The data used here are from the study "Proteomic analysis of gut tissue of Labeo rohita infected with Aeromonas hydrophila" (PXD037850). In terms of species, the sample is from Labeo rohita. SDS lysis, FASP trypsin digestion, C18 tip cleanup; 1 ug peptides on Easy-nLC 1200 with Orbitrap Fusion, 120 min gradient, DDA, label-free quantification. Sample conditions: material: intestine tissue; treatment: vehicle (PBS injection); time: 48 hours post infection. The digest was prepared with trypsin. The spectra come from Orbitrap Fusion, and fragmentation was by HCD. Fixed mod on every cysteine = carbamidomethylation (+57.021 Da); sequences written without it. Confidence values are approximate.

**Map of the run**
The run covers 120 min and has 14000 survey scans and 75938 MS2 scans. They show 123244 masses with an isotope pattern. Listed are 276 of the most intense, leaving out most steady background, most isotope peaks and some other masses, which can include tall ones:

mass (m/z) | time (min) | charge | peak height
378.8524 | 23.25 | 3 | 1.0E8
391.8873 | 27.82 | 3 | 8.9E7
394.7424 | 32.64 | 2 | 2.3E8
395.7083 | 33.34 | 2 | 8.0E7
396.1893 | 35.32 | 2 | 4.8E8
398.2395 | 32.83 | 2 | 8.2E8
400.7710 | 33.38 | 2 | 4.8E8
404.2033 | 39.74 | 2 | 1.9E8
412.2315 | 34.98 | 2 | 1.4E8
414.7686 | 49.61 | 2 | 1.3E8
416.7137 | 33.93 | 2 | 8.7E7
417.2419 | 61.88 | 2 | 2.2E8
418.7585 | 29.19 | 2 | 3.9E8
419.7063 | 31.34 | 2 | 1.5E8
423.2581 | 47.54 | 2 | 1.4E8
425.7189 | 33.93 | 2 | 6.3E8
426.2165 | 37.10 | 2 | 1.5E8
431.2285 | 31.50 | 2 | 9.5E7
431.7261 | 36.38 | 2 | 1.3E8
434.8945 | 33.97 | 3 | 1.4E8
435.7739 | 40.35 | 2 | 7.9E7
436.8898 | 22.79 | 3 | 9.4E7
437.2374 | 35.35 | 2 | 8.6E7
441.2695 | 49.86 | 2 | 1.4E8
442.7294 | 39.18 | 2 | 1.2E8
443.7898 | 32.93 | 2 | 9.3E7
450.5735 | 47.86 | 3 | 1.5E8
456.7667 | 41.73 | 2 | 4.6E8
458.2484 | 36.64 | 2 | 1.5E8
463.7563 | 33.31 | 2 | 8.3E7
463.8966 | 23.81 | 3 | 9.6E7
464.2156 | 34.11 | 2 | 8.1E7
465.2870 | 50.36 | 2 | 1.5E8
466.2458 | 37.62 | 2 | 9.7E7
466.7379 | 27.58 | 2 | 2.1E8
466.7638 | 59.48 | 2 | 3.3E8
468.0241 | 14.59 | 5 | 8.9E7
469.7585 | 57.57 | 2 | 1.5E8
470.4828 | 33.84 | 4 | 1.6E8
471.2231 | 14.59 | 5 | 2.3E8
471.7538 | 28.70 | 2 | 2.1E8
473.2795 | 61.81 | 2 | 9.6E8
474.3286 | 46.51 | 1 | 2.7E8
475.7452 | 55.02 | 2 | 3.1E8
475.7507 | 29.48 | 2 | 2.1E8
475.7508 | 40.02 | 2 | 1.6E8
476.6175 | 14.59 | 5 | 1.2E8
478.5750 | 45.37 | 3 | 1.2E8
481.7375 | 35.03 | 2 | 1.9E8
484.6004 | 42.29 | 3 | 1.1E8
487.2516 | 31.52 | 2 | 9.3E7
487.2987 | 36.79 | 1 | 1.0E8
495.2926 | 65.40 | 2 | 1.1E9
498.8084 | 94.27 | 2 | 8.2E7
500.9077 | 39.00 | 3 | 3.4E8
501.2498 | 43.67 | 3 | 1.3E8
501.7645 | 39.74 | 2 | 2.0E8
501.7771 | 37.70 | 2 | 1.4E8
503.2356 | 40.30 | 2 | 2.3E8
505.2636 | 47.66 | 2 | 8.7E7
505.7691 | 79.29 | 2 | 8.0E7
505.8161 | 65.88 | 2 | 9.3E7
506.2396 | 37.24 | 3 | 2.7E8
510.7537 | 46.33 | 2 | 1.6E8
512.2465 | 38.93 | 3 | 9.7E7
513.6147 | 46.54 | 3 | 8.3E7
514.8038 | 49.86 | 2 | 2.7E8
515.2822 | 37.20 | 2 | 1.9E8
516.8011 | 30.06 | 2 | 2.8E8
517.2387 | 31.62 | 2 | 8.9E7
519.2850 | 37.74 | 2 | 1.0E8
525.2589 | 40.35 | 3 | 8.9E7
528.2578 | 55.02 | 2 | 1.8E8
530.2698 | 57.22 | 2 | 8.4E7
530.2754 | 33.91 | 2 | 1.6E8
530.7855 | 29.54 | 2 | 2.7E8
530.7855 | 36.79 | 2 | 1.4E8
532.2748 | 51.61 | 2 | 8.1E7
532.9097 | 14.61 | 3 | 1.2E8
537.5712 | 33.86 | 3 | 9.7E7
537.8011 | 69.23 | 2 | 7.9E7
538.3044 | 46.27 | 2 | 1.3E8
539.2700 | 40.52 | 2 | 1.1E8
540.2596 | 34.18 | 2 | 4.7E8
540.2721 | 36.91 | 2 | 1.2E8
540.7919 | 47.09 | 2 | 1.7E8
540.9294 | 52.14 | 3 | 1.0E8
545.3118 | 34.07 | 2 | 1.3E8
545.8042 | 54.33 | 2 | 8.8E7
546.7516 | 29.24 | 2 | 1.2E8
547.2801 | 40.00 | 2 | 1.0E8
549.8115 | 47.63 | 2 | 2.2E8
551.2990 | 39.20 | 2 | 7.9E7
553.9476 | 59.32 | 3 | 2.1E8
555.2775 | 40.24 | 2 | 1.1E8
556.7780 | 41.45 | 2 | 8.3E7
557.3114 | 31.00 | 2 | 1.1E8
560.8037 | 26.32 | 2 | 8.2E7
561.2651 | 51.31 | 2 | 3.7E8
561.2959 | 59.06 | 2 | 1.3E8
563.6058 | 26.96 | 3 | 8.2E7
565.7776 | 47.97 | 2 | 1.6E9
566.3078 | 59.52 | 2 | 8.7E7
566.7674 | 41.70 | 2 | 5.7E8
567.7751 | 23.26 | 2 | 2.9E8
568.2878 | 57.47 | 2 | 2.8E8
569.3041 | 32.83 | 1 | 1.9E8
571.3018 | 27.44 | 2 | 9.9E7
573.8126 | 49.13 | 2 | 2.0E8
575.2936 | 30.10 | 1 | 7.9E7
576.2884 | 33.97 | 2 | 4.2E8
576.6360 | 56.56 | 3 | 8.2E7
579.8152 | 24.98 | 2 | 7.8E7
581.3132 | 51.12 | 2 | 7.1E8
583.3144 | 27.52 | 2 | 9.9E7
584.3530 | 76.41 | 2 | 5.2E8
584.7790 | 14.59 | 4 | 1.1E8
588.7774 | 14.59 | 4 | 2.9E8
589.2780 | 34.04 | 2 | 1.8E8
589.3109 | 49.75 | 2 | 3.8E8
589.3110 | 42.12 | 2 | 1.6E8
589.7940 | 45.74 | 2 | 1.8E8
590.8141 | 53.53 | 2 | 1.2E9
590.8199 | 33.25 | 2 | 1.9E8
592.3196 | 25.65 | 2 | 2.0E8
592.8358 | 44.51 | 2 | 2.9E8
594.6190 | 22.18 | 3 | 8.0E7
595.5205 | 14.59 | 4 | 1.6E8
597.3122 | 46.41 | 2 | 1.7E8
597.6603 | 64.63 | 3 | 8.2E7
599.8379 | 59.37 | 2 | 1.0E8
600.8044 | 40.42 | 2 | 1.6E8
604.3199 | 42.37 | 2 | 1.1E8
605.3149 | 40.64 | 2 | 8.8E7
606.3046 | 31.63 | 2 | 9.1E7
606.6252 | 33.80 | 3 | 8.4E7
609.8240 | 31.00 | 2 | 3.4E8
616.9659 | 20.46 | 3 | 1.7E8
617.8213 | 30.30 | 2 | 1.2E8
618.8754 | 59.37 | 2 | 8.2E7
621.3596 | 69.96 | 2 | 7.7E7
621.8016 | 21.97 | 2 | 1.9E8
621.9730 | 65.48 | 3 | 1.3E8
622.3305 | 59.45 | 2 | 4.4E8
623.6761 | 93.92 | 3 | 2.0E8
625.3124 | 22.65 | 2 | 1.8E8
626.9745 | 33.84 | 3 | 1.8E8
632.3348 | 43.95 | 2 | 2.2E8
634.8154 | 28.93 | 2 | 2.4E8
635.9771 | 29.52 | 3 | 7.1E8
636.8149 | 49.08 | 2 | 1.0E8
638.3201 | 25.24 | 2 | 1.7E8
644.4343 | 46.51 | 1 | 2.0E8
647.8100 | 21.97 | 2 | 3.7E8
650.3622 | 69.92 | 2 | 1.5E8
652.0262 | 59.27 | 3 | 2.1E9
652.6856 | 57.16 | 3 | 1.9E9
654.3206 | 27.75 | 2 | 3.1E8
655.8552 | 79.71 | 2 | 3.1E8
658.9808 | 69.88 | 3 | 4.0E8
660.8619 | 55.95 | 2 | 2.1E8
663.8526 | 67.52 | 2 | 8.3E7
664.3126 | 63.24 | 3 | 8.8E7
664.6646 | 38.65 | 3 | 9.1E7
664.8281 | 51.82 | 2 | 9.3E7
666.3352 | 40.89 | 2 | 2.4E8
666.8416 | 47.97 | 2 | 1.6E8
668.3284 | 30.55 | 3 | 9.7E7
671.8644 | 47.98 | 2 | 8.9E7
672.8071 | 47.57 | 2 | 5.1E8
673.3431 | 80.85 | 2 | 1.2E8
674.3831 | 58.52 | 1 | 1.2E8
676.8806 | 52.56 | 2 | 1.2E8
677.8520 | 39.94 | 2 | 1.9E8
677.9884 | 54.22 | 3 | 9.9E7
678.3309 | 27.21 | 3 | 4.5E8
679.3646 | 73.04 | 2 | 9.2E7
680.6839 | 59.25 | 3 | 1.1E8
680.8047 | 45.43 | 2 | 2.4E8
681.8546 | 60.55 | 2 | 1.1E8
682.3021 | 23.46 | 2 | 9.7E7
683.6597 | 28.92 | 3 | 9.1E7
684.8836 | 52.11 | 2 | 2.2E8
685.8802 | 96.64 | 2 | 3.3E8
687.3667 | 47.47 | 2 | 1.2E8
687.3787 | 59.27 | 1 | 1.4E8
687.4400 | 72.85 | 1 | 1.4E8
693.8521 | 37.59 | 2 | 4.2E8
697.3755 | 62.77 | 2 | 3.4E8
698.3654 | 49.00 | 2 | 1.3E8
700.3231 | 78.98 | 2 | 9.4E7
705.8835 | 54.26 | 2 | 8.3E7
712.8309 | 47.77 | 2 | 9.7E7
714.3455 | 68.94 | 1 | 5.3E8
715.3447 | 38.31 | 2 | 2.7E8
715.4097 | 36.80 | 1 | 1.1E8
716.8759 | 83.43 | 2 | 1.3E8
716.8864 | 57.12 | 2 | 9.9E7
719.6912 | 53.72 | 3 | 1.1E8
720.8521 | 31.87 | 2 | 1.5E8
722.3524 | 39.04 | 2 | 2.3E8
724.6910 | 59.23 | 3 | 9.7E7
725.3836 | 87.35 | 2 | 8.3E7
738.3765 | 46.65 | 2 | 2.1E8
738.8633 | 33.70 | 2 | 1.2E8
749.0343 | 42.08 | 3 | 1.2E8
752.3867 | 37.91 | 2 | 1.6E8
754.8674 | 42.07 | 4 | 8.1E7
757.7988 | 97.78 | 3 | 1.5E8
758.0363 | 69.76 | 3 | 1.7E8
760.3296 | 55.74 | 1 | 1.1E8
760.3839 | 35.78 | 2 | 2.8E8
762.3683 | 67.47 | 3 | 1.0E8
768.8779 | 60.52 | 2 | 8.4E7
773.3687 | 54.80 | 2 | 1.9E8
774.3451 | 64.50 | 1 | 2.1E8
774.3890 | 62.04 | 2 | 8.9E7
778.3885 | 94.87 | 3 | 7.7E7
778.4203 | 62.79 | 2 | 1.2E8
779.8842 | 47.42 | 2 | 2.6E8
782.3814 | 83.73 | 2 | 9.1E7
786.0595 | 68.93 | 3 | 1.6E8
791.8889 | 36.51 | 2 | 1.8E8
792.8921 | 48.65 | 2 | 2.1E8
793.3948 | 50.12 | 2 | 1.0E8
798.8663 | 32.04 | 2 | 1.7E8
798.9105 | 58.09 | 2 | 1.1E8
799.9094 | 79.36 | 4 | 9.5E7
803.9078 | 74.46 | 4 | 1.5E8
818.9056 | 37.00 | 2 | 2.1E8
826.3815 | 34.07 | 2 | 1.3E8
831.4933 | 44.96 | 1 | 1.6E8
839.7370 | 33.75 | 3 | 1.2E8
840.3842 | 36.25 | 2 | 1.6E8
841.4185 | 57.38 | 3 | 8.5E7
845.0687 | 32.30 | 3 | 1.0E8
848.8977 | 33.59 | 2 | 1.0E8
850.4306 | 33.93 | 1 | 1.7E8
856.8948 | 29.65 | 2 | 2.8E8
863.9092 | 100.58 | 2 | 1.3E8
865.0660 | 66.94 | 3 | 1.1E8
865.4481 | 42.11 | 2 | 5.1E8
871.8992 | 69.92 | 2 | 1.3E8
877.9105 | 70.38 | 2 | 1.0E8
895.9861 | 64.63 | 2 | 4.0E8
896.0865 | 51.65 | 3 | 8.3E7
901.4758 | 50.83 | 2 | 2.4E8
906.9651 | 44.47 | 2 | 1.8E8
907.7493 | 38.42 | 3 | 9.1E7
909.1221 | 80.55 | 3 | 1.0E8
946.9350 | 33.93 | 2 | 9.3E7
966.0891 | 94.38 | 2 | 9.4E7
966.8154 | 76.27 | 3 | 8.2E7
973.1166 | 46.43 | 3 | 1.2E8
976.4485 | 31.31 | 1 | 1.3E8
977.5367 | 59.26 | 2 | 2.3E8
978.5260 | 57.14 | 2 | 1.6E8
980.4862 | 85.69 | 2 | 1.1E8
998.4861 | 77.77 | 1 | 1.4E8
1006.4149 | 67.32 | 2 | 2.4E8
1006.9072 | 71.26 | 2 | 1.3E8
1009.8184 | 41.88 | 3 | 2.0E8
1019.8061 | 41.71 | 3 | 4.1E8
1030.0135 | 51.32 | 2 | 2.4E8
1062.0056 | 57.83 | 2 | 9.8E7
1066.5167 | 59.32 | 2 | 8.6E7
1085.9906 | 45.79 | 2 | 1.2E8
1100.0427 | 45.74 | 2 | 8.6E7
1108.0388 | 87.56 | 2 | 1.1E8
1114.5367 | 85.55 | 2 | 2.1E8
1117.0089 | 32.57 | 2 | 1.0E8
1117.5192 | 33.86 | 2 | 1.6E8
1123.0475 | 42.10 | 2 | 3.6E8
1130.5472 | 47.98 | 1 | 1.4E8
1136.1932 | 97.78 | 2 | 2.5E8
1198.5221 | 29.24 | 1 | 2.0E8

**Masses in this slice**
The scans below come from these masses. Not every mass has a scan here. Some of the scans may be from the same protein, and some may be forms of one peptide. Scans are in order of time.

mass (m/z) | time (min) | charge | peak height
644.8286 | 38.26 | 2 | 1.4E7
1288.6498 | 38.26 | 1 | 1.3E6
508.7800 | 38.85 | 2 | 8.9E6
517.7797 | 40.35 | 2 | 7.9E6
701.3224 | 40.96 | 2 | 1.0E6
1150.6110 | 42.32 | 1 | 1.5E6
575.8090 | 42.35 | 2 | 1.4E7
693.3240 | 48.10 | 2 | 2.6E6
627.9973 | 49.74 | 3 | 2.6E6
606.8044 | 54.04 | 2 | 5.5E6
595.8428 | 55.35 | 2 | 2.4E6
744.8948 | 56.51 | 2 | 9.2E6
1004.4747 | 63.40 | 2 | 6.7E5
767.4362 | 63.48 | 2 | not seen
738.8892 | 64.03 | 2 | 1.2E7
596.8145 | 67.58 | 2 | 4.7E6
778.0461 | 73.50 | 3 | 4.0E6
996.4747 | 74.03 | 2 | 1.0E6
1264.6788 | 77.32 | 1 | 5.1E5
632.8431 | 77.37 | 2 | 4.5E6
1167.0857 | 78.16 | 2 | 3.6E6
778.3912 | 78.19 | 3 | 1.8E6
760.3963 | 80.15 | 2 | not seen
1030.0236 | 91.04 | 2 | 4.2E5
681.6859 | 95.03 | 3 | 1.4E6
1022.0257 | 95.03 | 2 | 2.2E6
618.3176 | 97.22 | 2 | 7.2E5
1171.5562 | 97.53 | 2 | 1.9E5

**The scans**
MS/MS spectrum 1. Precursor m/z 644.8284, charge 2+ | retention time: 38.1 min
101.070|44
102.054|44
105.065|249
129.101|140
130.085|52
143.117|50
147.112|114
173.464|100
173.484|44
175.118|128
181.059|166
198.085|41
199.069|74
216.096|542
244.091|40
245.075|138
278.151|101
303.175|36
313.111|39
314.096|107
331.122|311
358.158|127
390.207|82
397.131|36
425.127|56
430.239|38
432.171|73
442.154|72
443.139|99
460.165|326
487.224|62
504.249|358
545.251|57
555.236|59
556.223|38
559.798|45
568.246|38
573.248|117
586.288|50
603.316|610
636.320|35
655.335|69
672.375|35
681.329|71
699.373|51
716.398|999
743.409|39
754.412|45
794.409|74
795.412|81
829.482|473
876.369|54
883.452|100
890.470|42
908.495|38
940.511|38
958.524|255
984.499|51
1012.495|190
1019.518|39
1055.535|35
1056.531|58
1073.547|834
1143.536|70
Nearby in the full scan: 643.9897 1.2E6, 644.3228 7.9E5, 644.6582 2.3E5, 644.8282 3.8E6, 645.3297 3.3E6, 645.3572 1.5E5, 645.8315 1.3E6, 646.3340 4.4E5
Best candidate: SQDEIIVNSQR
Reliability: near certain
Protein: Collagen alpha-1(XII) chain (ROHU_016329, A0A498NK49)
Marked peaks:
716.398,y6
1073.547,y9
603.316,y5
216.096,b2
829.482,y7
504.249,y4
460.165,b4
331.122,b3
958.524,y8
245.075,internal-DE
175.118,y1
358.158,internal-DEI
573.248,b5
314.096,b3-NH3
443.139,b4-NH3
390.207,y3
199.069,b2-NH3
432.171,a4
442.154,b4-H2O
487.224,y4-NH3
555.236,b5-H2O
1056.531,y9-NH3
545.251,a5
699.373,y6-NH3
586.288,y5-NH3
102.054,Imm-E
101.070,Imm-Q
198.085,b2-H2O
244.091,internal-QD
313.111,b3-H2O
556.223,b5-NH3
940.511,y8-H2O
303.175,y2
1055.535,y9-H2O

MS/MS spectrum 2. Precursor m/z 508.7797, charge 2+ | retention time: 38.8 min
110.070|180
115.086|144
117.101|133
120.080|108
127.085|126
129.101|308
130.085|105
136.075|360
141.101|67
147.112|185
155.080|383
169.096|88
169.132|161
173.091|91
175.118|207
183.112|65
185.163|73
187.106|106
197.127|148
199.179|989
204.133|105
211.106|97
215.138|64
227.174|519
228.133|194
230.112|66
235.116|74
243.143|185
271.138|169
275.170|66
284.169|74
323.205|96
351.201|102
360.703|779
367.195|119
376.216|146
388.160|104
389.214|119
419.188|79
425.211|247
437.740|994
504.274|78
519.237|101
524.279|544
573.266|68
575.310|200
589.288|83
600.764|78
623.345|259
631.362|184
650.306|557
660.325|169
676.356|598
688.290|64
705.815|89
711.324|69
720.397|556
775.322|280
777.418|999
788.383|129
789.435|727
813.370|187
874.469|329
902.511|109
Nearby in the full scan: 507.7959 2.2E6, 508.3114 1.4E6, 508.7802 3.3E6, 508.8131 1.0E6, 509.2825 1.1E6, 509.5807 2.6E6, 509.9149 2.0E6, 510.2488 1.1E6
Best candidate: AAPGPVVSYR
Reliability: near certain
Protein: Collagen alpha-1(XII) chain (ROHU_016329, A0A498NK49)
Marked peaks:
777.418,y7
437.740,y8++
360.703,y6++
720.397,y6
524.279,y4
136.075,Imm-Y
874.469,y8
623.345,y5
425.211,y3
175.118,y1
115.086,a2
389.214,y7++
351.201,internal-PGPV

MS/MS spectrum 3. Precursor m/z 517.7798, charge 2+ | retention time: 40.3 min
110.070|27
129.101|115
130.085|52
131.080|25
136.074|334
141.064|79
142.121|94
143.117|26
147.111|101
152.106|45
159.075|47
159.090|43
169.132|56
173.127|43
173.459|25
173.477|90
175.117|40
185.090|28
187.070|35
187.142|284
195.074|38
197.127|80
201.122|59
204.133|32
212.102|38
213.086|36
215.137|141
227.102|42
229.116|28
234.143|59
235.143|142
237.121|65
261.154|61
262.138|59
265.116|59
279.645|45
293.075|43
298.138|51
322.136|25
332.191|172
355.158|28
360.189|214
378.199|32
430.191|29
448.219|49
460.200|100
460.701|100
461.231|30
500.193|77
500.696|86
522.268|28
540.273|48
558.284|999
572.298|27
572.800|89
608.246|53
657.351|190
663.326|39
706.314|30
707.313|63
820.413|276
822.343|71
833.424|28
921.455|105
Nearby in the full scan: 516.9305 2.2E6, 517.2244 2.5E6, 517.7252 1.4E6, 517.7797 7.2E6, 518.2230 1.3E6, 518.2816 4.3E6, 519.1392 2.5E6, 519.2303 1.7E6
Best candidate: LTYVPEAGGK
Reliability: near certain
Protein: Collagen alpha-1(XII) chain (ROHU_016329, A0A498NK49)
Marked peaks:
558.284,y6
136.074,Imm-Y
187.142,a2
820.413,y8
360.189,b3-H2O
657.351,y7
332.191,y4
215.137,b2
129.101,y1-H2O
921.455,y9
147.111,y1
197.127,b2-H2O
237.121,internal-TY-CO
261.154,y3
265.116,internal-TY
130.085,y1-NH3
298.138,internal-PEA
540.273,y6-H2O
279.645,y6++
227.102,internal-PE
204.133,y2
378.199,b3
461.231,y5
355.158,internal-PEAG
Likely co-fragmented peptide: NPDVCWDK, 2+, precursor 517.22. Ions: b2 212.102, y2 262.138, y3 448.219, y4 608.246, y5 707.313, y6 822.343

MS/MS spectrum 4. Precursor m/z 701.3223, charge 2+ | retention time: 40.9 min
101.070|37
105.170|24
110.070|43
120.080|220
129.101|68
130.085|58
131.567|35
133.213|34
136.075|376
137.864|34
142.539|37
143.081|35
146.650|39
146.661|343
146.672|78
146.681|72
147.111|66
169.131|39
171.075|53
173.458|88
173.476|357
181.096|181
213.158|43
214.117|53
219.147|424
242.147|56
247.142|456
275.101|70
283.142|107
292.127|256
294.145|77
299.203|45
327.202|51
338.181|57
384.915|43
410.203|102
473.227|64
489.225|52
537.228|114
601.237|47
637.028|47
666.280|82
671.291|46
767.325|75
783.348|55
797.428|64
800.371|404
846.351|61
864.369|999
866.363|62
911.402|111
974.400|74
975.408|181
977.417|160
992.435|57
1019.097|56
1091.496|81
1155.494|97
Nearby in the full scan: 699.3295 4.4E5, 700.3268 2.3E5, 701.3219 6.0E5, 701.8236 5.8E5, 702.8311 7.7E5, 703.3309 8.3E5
Best candidate: VFYQPTEGGEM(ox)K
Reliability: near certain
Protein: Collagen alpha-1(XII) chain (ROHU_016329, A0A498NK49)
Marked peaks:
864.369,y8
247.142,b2
219.147,a2
800.371,y8-CH4SO
136.075,Imm-Y
292.127,internal-YQ
120.080,Imm-F
975.408,y9-NH3
537.228,y5
410.203,b3
1155.494,y10
666.280,y6
1091.496,y10-CH4SO
294.145,y2
767.325,y7
974.400,y9-H2O
129.101,y1-H2O
147.111,y1
846.351,y8-H2O
130.085,y1-NH3
992.435,y9
101.070,Imm-Q

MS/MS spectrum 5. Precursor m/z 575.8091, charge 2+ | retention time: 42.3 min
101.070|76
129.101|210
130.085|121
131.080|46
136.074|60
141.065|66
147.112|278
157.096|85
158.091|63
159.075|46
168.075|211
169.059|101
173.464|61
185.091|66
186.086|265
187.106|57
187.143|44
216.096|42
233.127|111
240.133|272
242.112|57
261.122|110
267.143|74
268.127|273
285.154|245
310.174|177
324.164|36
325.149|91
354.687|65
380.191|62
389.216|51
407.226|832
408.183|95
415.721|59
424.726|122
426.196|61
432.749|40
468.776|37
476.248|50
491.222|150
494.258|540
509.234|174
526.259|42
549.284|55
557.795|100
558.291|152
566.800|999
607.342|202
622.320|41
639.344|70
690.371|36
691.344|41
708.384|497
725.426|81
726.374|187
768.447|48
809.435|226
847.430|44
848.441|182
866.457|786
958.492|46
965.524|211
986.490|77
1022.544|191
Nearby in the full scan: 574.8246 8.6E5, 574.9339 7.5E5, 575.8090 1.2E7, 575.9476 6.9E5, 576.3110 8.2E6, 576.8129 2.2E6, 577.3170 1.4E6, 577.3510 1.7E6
Best candidate: QGVGTTLSPYK
Reliability: near certain
Protein: Collagen alpha-1(XII) chain (ROHU_016329, A0A498NK49)
Marked peaks:
566.800,p-H2O++
407.226,y3
866.457,y8
494.258,y4
708.384,y6
147.112,y1
268.127,b3-NH3
186.086,b2
285.154,b3
809.435,y7
965.524,y9
168.075,b2-H2O
129.101,y1-H2O
607.342,y5
1022.544,y10
726.374,b8-H2O
848.441,y8-H2O
310.174,y2
424.726,y8-H2O++
130.085,y1-NH3
233.127,internal-PY-CO
261.122,internal-PY
169.059,b2-NH3
325.149,b4-NH3
157.096,internal-GV
986.490,b10-H2O
101.070,a1
267.143,b3-H2O
639.344,b7-H2O
141.065,internal-GT-H2O
185.091,internal-SP
158.091,a2
426.196,b5-NH3
136.074,Imm-Y
389.216,y3-H2O
476.248,y4-H2O
131.080,internal-GT-CO
159.075,internal-GT
526.259,b6-H2O
690.371,y6-H2O
324.164,b4-H2O

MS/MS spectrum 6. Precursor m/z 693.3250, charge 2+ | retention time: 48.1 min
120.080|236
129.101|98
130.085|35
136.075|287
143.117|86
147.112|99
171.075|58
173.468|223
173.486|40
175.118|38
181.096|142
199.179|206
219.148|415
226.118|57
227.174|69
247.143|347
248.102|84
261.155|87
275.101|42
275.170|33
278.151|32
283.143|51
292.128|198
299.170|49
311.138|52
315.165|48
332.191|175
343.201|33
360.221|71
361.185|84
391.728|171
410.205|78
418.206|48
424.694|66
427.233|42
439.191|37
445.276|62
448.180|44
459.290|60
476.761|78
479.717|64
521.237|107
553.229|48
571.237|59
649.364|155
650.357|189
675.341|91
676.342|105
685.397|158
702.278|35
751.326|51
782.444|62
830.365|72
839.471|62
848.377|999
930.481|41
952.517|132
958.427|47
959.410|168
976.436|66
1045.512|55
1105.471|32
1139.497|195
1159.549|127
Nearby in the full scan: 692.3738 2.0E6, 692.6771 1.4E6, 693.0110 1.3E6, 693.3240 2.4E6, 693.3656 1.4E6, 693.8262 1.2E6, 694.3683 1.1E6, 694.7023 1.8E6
Compared with scan 4, this peptide measures about 15.99 Da lighter. Shared peaks include scan 4's b2, b3 and y1. Shifted by that mass: scan 4's y2 to 278.151, y5 to 521.237, y7 to 751.326, y8 to 848.377, y9 to 976.436.
Best candidate: VFYQPTEGGEMK
Reliability: near certain
Protein: Collagen alpha-1(XII) chain (ROHU_016329, A0A498NK49)
Marked peaks:
848.377,y8
219.148,a2
247.143,b2
136.075,Imm-Y
120.080,Imm-F
292.128,internal-YQ
1139.497,y10
959.410,y9-NH3
521.237,y5
147.112,y1
129.101,y1-H2O
410.205,b3
830.365,y8-H2O
976.436,y9
424.694,y8++
479.717,y9-H2O++
571.237,internal-PTEGGE
226.118,internal-QP
311.138,internal-FY
283.143,internal-FY-CO
751.326,y7
958.427,y9-H2O
130.085,y1-NH3
278.151,y2

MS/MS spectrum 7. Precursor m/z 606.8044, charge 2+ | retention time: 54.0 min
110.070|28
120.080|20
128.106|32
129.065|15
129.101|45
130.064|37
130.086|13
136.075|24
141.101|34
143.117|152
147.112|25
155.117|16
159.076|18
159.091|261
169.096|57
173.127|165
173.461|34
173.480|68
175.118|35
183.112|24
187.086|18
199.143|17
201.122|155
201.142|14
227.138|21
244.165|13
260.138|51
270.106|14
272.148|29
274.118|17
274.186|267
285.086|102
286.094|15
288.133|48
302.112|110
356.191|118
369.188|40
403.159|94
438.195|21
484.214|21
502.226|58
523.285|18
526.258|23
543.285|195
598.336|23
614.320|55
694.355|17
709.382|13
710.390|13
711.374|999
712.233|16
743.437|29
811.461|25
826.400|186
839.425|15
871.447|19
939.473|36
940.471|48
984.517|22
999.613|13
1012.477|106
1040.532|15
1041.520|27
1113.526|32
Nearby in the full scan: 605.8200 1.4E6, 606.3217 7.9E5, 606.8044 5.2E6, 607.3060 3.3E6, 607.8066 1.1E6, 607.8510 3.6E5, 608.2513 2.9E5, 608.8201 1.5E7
Best candidate: VTWDPAPGDVR
Reliability: near certain
Protein: Collagen alpha-1(XII) chain (ROHU_016329, A0A498NK49)
Marked peaks:
711.374,y7
274.186,y2
159.091,Imm-W
543.285,y5
826.400,y8
173.127,a2
201.122,b2
356.191,y7++
302.112,internal-WD
1012.477,y9
403.159,internal-TWD
502.226,b4
169.096,internal-PA
614.320,y6
260.138,internal-TW-CO
288.133,internal-TW
369.188,b3-H2O
175.118,y1
141.101,internal-PA-CO
1113.526,y10
272.148,y5++
183.112,b2-H2O
526.258,y5-NH3
438.195,internal-PAPGD
484.214,b4-H2O
274.118,internal-WD-CO
270.106,internal-PGD

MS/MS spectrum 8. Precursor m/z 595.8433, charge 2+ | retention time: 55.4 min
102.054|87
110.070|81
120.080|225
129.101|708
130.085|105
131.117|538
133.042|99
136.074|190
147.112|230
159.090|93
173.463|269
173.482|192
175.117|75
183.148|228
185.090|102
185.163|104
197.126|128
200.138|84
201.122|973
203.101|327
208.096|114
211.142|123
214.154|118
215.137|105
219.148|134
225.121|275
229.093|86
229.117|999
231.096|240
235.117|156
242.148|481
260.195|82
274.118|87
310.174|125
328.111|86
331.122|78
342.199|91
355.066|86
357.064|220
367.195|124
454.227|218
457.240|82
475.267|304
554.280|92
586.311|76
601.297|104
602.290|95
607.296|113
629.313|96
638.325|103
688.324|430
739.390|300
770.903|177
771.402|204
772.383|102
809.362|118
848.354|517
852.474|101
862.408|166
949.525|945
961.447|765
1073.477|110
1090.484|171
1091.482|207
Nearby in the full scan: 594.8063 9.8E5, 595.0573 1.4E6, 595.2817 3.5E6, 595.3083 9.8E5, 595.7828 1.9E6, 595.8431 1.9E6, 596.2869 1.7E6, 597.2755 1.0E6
Best candidate: LQPLTTYNIK
Reliability: near certain
Protein: Collagen alpha-1(XII) chain (ROHU_016329, A0A498NK49)
Marked peaks:
949.525,y8
129.101,y1-H2O
242.148,b2
475.267,y8++
739.390,y6
225.121,b2-NH3
147.112,y1
136.074,Imm-Y
214.154,a2
130.085,y1-NH3
852.474,y7
260.195,y2
Likely co-fragmented peptide: VELCSFSGYK, 2+, precursor 595.28. Ions: b2 229.117, y2 310.174, b3 342.199, y3 367.195, y4 454.227, y5 601.297, y6 688.324, y7 848.354, y9 1090.484

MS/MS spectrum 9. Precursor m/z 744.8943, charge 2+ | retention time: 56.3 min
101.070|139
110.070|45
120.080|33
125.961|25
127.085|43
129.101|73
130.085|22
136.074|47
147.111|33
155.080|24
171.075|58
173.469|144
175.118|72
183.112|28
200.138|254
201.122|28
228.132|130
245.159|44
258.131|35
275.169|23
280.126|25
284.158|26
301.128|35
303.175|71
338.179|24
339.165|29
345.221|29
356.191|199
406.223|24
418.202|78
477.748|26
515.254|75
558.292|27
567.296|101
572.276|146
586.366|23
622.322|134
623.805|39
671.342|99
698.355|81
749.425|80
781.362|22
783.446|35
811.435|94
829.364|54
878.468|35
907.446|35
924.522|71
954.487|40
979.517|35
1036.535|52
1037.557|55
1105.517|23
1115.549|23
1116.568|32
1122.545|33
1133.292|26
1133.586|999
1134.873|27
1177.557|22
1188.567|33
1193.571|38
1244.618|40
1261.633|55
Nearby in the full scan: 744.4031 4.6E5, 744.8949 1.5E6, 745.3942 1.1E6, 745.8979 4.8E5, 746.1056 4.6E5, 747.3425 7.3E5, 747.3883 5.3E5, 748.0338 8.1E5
Best candidate: NLQPGTEYQLAVR
Reliability: near certain
Protein: Collagen alpha-1(XII) chain (ROHU_016329, A0A498NK49)
Marked peaks:
1133.586,y10
200.138,a2
356.191,b3
101.070,Imm-Q
622.322,y11-H2O++
228.132,b2
567.296,y10++
749.425,y6
175.118,y1
1261.633,y11
1036.535,y9
136.074,Imm-Y
127.085,internal-PG-CO
1244.618,y11-NH3
878.468,y7
979.517,y8
1116.568,y10-NH3
345.221,y3
339.165,b3-NH3
558.292,y10-H2O++
338.179,b3-H2O
155.080,internal-PG
586.366,y5

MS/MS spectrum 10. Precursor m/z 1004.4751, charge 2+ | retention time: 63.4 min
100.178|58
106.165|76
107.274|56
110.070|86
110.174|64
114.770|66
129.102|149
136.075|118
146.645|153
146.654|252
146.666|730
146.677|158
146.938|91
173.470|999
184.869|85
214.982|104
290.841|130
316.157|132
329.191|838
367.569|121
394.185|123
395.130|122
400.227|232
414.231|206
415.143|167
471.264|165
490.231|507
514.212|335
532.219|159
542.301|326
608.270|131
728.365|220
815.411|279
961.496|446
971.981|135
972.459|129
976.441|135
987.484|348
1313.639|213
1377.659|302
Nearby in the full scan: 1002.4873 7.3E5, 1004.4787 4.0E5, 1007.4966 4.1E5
Best candidate: VSDETVSSM(ox)QLSWAAAPGR
Reliability: very likely
Protein: Collagen alpha-1(XII) chain (ROHU_016329, A0A498NK49)
Marked peaks:
329.191,y3
514.212,b5-H2O
542.301,y6
1377.659,y13
815.411,y8
400.227,y4
471.264,y5
532.219,b5

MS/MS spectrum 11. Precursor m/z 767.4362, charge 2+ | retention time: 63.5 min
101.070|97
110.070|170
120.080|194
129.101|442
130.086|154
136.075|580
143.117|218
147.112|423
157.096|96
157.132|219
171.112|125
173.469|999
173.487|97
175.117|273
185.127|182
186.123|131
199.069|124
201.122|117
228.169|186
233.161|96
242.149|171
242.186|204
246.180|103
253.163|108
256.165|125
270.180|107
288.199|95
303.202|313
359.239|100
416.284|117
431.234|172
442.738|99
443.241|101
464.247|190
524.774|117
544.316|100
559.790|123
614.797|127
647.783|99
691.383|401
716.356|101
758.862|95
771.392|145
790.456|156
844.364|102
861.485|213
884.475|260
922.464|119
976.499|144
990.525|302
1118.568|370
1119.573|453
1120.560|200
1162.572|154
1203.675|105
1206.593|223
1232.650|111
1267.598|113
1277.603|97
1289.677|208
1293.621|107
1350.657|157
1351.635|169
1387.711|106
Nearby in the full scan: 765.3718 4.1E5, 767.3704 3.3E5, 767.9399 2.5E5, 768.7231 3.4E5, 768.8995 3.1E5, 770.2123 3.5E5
Best candidate: LRDSGIELYAIGVK
Reliability: very likely
Protein: Collagen alpha-1(XII) chain (ROHU_016329, A0A498NK49)
Marked peaks:
136.075,Imm-Y
1119.573,b10 isotope
129.101,y1-H2O
147.112,y1
1118.568,b10
303.202,y3
884.475,b8
228.169,y2-H2O
242.149,internal-AIG
130.086,y1-NH3
771.392,b7
559.790,b10++
416.284,y4
253.163,b2-NH3
270.180,internal-IGV
246.180,y2
443.241,b8++ isotope
442.738,b8++

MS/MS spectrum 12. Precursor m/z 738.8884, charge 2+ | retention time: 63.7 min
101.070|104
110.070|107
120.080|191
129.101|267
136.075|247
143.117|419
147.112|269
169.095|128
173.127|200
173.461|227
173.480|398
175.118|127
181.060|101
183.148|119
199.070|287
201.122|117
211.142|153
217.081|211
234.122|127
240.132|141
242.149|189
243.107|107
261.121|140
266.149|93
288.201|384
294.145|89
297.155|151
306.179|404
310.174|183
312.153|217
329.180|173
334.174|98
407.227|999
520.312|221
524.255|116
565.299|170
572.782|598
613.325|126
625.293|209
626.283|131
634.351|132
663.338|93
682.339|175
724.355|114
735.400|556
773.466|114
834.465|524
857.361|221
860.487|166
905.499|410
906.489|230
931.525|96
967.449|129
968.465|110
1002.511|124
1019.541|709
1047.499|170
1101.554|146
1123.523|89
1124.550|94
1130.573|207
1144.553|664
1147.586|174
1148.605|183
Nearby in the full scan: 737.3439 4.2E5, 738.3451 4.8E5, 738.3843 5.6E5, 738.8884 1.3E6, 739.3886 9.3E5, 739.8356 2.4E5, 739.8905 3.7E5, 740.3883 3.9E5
Best candidate: ESLQNAVTNLPYK
Reliability: near certain
Protein: Collagen alpha-1(XII) chain (ROHU_016329, A0A498NK49)
Marked peaks:
407.227,y3
1019.541,y9
735.400,y6
834.465,y7
905.499,y8
199.070,b2-H2O
147.112,y1
129.101,y1-H2O
136.075,Imm-Y
520.312,y4
312.153,b3-H2O
217.081,b2
625.293,b6-H2O
1130.573,y10-NH3
173.127,internal-SL-CO
242.149,internal-LQ
310.174,y2
329.180,internal-SLQ
565.299,y10-H2O++
211.142,internal-LP
261.121,internal-PY
634.351,y5
1002.511,y9-NH3
183.148,internal-LP-CO
201.122,internal-SL
724.355,b7-H2O
243.107,internal-QN
101.070,Imm-Q

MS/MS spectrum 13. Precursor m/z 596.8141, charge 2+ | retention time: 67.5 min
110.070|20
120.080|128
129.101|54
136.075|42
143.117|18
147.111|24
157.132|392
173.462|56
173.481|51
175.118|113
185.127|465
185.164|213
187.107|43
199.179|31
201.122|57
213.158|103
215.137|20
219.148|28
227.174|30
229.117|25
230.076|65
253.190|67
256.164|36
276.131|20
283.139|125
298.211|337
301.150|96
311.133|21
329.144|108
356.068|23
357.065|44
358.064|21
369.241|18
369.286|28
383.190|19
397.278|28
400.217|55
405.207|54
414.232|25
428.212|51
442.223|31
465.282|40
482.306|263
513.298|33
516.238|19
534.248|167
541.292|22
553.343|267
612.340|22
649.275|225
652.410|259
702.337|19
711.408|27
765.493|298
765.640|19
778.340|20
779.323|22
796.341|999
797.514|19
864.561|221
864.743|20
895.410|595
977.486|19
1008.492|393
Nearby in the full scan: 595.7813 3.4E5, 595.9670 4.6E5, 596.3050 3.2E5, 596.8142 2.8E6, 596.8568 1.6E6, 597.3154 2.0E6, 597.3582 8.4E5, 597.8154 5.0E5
Best candidate: ALLVFDETER
Reliability: near certain
Protein: Collagen alpha-1(XII) chain (ROHU_016329, A0A498NK49)
Marked peaks:
796.341,y6
895.410,y7
185.127,b2
1008.492,y8
157.132,a2
298.211,b3
649.275,y5
185.164,internal-LV-CO
534.248,y4
120.080,Imm-F
175.118,y1
213.158,internal-LV
405.207,y3
199.179,internal-LL-CO
227.174,internal-LL
369.286,a4
397.278,b4
779.323,y6-NH3
516.238,y4-H2O
Likely co-fragmented peptide: GDGVVLVAPPLR, 2+, precursor 596.86. Ions: b3 230.076, b4 329.144, b5 428.212, y4 482.306, b6 541.292, y5 553.343, y6 652.410, y7 765.493, y8 864.561

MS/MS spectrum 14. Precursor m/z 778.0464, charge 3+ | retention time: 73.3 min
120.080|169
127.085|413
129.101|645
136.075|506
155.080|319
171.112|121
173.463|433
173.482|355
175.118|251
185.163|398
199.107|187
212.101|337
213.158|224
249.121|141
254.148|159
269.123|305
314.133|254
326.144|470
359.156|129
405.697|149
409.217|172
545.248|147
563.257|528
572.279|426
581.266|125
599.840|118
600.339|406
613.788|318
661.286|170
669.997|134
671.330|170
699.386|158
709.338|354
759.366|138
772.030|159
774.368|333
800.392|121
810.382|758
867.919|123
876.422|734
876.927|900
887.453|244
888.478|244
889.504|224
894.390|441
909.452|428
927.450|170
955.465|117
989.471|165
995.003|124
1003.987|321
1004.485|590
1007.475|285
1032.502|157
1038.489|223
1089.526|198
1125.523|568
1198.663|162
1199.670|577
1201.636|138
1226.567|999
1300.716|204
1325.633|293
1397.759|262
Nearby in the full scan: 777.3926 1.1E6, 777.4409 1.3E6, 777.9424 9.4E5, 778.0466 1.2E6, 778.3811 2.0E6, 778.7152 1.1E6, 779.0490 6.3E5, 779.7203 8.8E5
Best candidate: GPGGGPGTPTDLVTSEVTHYSFR
Reliability: near certain
Protein: Collagen alpha-1(XII) chain (ROHU_016329, A0A498NK49)
Marked peaks:
1226.567,y10
876.927,y15++ isotope
810.382,y6
876.422,y15++
1004.485,y18++ isotope
1125.523,y9
563.257,b8-H2O
136.075,Imm-Y
326.144,b5
894.390,b11
909.452,y7
572.279,y4
127.085,a2
185.163,internal-LV-CO
709.338,y5
212.101,b3
1003.987,y18++
155.080,b2
613.788,y10++
269.123,b4
1325.633,y11
1007.475,b12
314.133,internal-PTD
175.118,y1
213.158,internal-LV
1038.489,y8
1089.526,y21++
199.107,internal-TP
409.217,y3
120.080,Imm-F
989.471,b12-H2O
772.030,p-H2O+++
1032.502,y19++
405.697,y6++
581.266,b8
867.919,y15-NH3++
171.112,internal-TP-CO
955.465,y17++

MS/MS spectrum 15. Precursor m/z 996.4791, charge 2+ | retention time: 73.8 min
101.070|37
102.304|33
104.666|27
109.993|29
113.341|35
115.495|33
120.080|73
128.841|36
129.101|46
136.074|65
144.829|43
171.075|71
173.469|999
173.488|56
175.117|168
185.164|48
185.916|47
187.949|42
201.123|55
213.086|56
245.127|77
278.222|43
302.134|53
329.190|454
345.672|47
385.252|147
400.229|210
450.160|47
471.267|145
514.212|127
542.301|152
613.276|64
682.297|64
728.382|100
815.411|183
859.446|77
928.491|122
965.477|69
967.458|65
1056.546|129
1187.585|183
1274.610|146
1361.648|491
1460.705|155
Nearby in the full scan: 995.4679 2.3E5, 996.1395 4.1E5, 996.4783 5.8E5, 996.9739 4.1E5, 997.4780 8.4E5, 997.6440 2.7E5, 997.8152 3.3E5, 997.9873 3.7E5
Relative to scan 10, this peptide measures about 15.99 Da lighter. The peaks in common include scan 10's y3, y4, y5, y6 and y8. Shifted by that mass: scan 10's y13 to 1361.648.
Best candidate: VSDETVSSMQLSWAAAPGR
Reliability: near certain
Protein: Collagen alpha-1(XII) chain (ROHU_016329, A0A498NK49)
Marked peaks:
1361.648,y13
329.190,y3
400.229,y4
1187.585,y11
815.411,y8
175.117,y1
1460.705,y14
542.301,y6
1274.610,y12
471.267,y5
1056.546,y10
514.212,b5-H2O
928.491,y9
728.382,y7
613.276,b6-H2O
201.123,internal-TV
302.134,b3
101.070,Imm-Q

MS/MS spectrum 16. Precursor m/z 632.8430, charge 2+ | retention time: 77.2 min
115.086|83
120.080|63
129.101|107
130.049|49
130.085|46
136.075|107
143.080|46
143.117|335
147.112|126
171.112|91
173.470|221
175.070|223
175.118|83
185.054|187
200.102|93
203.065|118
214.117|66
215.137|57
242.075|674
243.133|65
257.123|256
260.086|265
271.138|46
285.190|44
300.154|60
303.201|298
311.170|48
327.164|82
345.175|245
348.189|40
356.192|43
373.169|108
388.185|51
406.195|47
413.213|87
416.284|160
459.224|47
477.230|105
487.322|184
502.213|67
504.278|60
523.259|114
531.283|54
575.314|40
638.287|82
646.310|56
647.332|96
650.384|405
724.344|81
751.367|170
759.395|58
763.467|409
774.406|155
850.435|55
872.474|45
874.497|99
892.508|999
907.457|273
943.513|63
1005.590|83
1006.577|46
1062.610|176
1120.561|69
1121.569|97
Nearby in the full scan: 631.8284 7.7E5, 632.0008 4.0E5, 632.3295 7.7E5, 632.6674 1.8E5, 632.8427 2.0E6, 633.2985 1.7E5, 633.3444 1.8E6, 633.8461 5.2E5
Relative to scan 11, this peptide measures about 269.19 Da lighter. Recurring here: scan 11's y1, y3 and y4. Moved by the same mass: scan 11's b7 to 502.213 (b5 here).
Best candidate: DSGIELYAIGVK
Reliability: near certain
Protein: Collagen alpha-1(XII) chain (ROHU_016329, A0A498NK49)
Marked peaks:
892.508,y8
242.075,b3-H2O
763.467,y7
650.384,y6
143.117,internal-GI-CO
303.201,y3
260.086,b3
345.175,a4
175.070,a2
185.054,b2-H2O
487.322,y5
1062.610,y10
416.284,y4
147.112,y1
203.065,b2
373.169,b4
129.101,y1-H2O
136.075,Imm-Y
477.230,internal-ELYA
874.497,y8-H2O
171.112,internal-GI
1005.590,y9
502.213,b5
243.133,internal-IE
300.154,internal-GIE
215.137,internal-IE-CO
388.185,internal-ELY-H2O
406.195,internal-ELY
130.085,y1-NH3
285.190,y3-H2O
348.189,internal-LYA

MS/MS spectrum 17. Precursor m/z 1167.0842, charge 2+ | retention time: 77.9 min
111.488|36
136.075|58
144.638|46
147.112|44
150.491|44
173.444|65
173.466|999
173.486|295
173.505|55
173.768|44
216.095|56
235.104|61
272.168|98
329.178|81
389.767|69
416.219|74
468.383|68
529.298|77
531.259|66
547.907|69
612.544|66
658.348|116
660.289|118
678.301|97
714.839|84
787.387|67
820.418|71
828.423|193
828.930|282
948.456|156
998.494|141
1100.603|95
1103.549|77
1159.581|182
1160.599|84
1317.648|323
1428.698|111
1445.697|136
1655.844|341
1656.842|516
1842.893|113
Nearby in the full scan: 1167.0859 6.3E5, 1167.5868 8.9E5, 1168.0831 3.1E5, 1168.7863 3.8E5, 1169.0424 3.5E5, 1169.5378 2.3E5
Best candidate: YASGLGEPLQGTGTTLEELGSPR
Reliability: very likely
Protein: Collagen alpha-1(XII) chain (ROHU_016329, A0A498NK49)
Marked peaks:
1656.842,y16 isotope
1655.844,y16
1317.648,y13
828.930,y16++ isotope
828.423,y16++
1159.581,y11
998.494,b10-H2O
1445.697,y14
660.289,b7-H2O
658.348,y6
1428.698,y14-NH3
272.168,y2
678.301,b7
714.839,y14-NH3++
329.178,internal-ASGL
529.298,y5
416.219,y4
787.387,y7
531.259,b6-H2O
235.104,b2
136.075,Imm-Y
216.095,internal-ASG

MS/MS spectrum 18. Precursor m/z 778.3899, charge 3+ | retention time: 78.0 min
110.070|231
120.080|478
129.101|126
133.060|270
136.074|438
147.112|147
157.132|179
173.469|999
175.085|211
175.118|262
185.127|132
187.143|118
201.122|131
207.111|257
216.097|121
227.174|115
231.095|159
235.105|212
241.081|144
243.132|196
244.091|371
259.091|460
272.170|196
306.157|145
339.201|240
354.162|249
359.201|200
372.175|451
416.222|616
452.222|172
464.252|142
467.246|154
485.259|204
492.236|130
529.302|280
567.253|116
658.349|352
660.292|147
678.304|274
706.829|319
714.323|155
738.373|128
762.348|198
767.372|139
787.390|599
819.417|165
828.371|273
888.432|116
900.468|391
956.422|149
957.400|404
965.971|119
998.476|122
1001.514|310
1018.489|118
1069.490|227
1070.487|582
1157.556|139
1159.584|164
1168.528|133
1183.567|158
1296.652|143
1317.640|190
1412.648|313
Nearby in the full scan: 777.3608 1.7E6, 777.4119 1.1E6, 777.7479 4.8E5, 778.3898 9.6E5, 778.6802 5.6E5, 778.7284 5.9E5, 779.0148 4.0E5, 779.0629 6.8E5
Same neutral mass as scan 17, in a different charge state and at about the same time. Recurring here: that scan's b7, y2, y4, y5, y6, y7, y11 and y13.
Best candidate: YASGLGEPLQGTGTTLEELGSPR
Reliability: near certain
Protein: Collagen alpha-1(XII) chain (ROHU_016329, A0A498NK49)
Marked peaks:
416.222,y4
787.390,y7
136.074,Imm-Y
900.468,y8
658.349,y6
1001.514,y9
529.302,y5
678.304,b7
175.118,y1
207.111,a2
339.201,internal-PLQ
235.105,b2
359.201,y3
272.170,y2
1317.640,y13
819.417,y16-H2O++
1159.584,y11
660.292,b7-H2O
492.236,b5
998.476,b10-H2O
216.097,internal-ASG
888.432,b9
Likely co-fragmented peptide: EELLLENFNNYR, 2+, precursor 777.38. Ions: b2 259.091, b3 372.175, y3 452.222, b4 485.259, y8 1069.490

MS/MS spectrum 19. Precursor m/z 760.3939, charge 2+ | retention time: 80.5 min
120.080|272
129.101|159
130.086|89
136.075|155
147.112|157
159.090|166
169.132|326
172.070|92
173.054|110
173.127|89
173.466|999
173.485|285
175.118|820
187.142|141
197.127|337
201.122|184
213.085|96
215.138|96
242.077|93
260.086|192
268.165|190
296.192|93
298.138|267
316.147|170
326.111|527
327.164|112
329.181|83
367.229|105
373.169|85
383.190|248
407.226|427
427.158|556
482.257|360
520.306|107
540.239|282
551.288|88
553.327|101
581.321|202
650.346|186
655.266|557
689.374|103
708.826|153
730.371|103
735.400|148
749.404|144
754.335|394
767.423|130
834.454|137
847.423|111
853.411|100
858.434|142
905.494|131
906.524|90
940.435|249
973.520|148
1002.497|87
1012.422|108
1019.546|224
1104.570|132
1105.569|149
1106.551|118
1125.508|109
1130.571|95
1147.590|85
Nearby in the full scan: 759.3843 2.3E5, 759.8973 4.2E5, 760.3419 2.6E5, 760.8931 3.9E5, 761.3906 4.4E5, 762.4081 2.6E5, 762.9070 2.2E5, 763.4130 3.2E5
Compared with scan 12, the neutral mass is about 43.01 Da heavier. Recurring here: scan 12's y1, y3, y4, y6, y8 and y9. Shifted by that mass: scan 12's b2 to 260.086.
Best candidate: (carb)-ESLQNAVTNLPYK
Reliability: very likely
Protein: Collagen alpha-1(XII) chain (ROHU_016329, A0A498NK49)
Marked peaks:
407.226,y3
1019.546,y9
260.086,b2
129.101,y1-H2O
147.112,y1
136.075,Imm-Y
735.400,y6
905.494,y8
173.054,b1
520.306,y4
1130.571,y10-NH3
242.077,b2-H2O
130.086,y1-NH3
373.169,b3

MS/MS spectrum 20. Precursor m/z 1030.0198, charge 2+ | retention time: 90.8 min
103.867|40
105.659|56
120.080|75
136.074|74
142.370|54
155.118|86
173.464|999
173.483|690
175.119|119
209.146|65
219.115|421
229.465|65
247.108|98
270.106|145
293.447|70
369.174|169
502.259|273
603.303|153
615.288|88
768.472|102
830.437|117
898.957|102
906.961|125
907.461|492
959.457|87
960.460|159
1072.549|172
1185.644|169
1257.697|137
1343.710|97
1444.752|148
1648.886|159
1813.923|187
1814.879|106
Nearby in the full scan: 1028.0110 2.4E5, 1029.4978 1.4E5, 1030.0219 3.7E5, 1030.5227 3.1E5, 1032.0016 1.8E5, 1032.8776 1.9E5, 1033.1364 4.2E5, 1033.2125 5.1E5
Best candidate: M(ox)VPGDVTSALLENLTPETR
Reliability: near certain
Protein: Collagen alpha-1(XII) chain (ROHU_016329, A0A498NK49)
Marked peaks:
219.115,a2
502.259,y4
1072.549,y9
369.174,internal-VPGD
1185.644,y10
603.303,y5
1444.752,y13
270.106,internal-PGD
906.961,y17++
175.119,y1
830.437,y7
247.108,b2
1343.710,y12
615.288,b6
959.457,y8

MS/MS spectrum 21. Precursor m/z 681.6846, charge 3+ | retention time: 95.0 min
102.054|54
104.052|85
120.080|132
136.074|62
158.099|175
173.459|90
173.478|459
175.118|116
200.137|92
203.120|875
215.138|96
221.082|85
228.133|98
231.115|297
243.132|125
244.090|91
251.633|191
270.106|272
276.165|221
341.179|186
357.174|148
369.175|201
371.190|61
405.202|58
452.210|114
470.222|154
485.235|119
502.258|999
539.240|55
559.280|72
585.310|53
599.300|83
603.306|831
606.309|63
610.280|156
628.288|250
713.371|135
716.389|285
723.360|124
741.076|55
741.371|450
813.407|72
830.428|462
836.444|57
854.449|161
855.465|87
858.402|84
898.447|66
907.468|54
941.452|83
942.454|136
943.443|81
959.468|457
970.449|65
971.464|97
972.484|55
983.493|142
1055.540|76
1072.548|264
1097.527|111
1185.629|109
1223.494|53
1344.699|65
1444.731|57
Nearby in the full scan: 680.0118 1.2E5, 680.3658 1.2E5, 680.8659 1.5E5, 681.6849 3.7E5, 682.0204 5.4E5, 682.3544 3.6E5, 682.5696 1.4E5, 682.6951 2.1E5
Relative to scan 20, the neutral mass is about 15.99 Da lighter. The peaks in common include that scan's y1, y4, y5, y7, y8, y9 and y10. Shifted by that mass: scan 20's b2 to 231.115.
Best candidate: MVPGDVTSALLENLTPETR
Reliability: near certain
Protein: Collagen alpha-1(XII) chain (ROHU_016329, A0A498NK49)
Marked peaks:
502.258,y4
203.120,a2
603.306,y5
830.428,y7
959.468,y8
231.115,b2
716.389,y6
270.106,internal-PGD
1072.548,y9
276.165,y2
369.175,internal-VPGD
251.633,y4++
470.222,internal-PGDVT
357.174,internal-LEN
942.454,y8-NH3
243.132,internal-LE
485.235,y4-NH3
175.118,y1
1185.629,y10
228.133,internal-NL
215.138,internal-LT
200.137,internal-NL-CO
244.090,internal-EN
104.052,Imm-M
858.402,b9
813.407,y7-NH3
898.447,y17-NH3++
405.202,y3
102.054,Imm-E

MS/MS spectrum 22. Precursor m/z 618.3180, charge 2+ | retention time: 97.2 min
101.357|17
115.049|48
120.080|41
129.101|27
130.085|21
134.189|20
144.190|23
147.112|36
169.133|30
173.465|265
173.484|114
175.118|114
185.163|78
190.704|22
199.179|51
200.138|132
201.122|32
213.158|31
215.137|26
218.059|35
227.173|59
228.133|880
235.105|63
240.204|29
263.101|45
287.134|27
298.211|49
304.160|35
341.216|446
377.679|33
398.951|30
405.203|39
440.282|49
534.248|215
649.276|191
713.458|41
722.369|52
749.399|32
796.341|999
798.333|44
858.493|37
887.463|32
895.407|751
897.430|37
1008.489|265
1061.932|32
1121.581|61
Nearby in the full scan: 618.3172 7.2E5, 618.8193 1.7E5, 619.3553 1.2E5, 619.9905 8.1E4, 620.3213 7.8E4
Relative to scan 13, the neutral mass is about 43.01 Da heavier. Recurring here: scan 13's y1, y3, y4, y5, y6, y7 and y8. Shifted by that mass: that scan's b2 to 228.133, b3 to 341.216, b4 to 440.282.
Best candidate: (carb)-ALLVFDETER
Reliability: very likely
Protein: Collagen alpha-1(XII) chain (ROHU_016329, A0A498NK49)
Marked peaks:
796.341,y6
228.133,b2
895.407,y7
341.216,b3
1008.489,y8
534.248,y4
649.276,y5
200.138,a2
175.118,y1
185.163,internal-LV-CO
235.105,internal-FD-CO
1121.581,y9
227.173,internal-LL
199.179,internal-LL-CO
440.282,b4
115.049,b1
263.101,internal-FD
120.080,Imm-F
405.203,y3
304.160,y2
213.158,internal-LV
287.134,y2-NH3

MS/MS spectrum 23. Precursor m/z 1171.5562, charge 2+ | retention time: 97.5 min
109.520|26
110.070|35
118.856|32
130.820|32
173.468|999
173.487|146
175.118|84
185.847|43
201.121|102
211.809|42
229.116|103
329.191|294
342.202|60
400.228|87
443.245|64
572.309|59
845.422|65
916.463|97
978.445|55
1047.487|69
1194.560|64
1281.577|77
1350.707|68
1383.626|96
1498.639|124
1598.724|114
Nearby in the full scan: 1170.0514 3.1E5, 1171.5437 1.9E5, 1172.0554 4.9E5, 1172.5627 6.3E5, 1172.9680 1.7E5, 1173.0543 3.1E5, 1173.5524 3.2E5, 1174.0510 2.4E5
Best candidate: DLITSDVTDTSFMASWTAAPGR
Reliability: near certain
Protein: Collagen alpha-1(XII) chain (ROHU_016329, A0A498NK49)
Marked peaks:
329.191,y3
1598.724,y15
229.116,b2
201.121,a2
916.463,y9
400.228,y4
175.118,y1
1281.577,y12
1047.487,y10
845.422,b8
443.245,b4
1194.560,y11
342.202,b3
572.309,y6

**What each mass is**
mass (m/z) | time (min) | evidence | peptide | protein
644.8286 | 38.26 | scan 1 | SQDEIIVNSQR | Collagen alpha-1(XII) chain (A0A498NK49)
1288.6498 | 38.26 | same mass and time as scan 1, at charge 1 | SQDEIIVNSQR | Collagen alpha-1(XII) chain (A0A498NK49)
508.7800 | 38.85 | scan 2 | AAPGPVVSYR | Collagen alpha-1(XII) chain (A0A498NK49)
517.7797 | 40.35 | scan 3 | LTYVPEAGGK | Collagen alpha-1(XII) chain (A0A498NK49)
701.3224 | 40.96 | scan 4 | VFYQPTEGGEM(ox)K | Collagen alpha-1(XII) chain (A0A498NK49)
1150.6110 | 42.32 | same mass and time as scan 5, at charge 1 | QGVGTTLSPYK | Collagen alpha-1(XII) chain (A0A498NK49)
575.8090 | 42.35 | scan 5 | QGVGTTLSPYK | Collagen alpha-1(XII) chain (A0A498NK49)
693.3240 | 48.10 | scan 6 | VFYQPTEGGEMK | Collagen alpha-1(XII) chain (A0A498NK49)
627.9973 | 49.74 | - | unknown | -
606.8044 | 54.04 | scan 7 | VTWDPAPGDVR | Collagen alpha-1(XII) chain (A0A498NK49)
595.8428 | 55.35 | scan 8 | LQPLTTYNIK | Collagen alpha-1(XII) chain (A0A498NK49)
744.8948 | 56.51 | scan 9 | NLQPGTEYQLAVR | Collagen alpha-1(XII) chain (A0A498NK49)
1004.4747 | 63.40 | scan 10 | VSDETVSSM(ox)QLSWAAAPGR | Collagen alpha-1(XII) chain (A0A498NK49)
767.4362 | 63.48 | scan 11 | LRDSGIELYAIGVK | Collagen alpha-1(XII) chain (A0A498NK49)
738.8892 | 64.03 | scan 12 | ESLQNAVTNLPYK | Collagen alpha-1(XII) chain (A0A498NK49)
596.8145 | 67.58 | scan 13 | ALLVFDETER | Collagen alpha-1(XII) chain (A0A498NK49)
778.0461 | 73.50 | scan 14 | GPGGGPGTPTDLVTSEVTHYSFR | Collagen alpha-1(XII) chain (A0A498NK49)
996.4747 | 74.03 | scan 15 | VSDETVSSMQLSWAAAPGR | Collagen alpha-1(XII) chain (A0A498NK49)
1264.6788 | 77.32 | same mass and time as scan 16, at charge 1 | DSGIELYAIGVK | Collagen alpha-1(XII) chain (A0A498NK49)
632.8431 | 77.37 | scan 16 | DSGIELYAIGVK | Collagen alpha-1(XII) chain (A0A498NK49)
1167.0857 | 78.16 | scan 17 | YASGLGEPLQGTGTTLEELGSPR | Collagen alpha-1(XII) chain (A0A498NK49)
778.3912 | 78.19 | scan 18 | YASGLGEPLQGTGTTLEELGSPR | Collagen alpha-1(XII) chain (A0A498NK49)
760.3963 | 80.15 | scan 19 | (carb)-ESLQNAVTNLPYK | Collagen alpha-1(XII) chain (A0A498NK49)
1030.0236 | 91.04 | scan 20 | M(ox)VPGDVTSALLENLTPETR | Collagen alpha-1(XII) chain (A0A498NK49)
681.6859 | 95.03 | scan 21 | MVPGDVTSALLENLTPETR | Collagen alpha-1(XII) chain (A0A498NK49)
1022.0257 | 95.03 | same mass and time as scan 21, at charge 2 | MVPGDVTSALLENLTPETR | Collagen alpha-1(XII) chain (A0A498NK49)
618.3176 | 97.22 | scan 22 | (carb)-ALLVFDETER | Collagen alpha-1(XII) chain (A0A498NK49)
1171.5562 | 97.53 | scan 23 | DLITSDVTDTSFMASWTAAPGR | Collagen alpha-1(XII) chain (A0A498NK49)

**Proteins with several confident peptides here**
- Scans 1, 2, 3, 4, 5, 6, 7, 8, 9, 10, 11, 12, 13, 14, 15, 16, 17, 18, 19, 20, 21, 22 and 23: 17 peptides of Collagen alpha-1(XII) chain (ROHU_016329, A0A498NK49). These scans cover residues 1891-1909, 1915-1926, 1941-1953, 1956-2000, 2020-2038, 2069-2078, 2086-2105, 2123-2132, 2146-2156, 2173-2183, 2279-2291, 2331-2355 and 2400-2422 of its 4626 residues.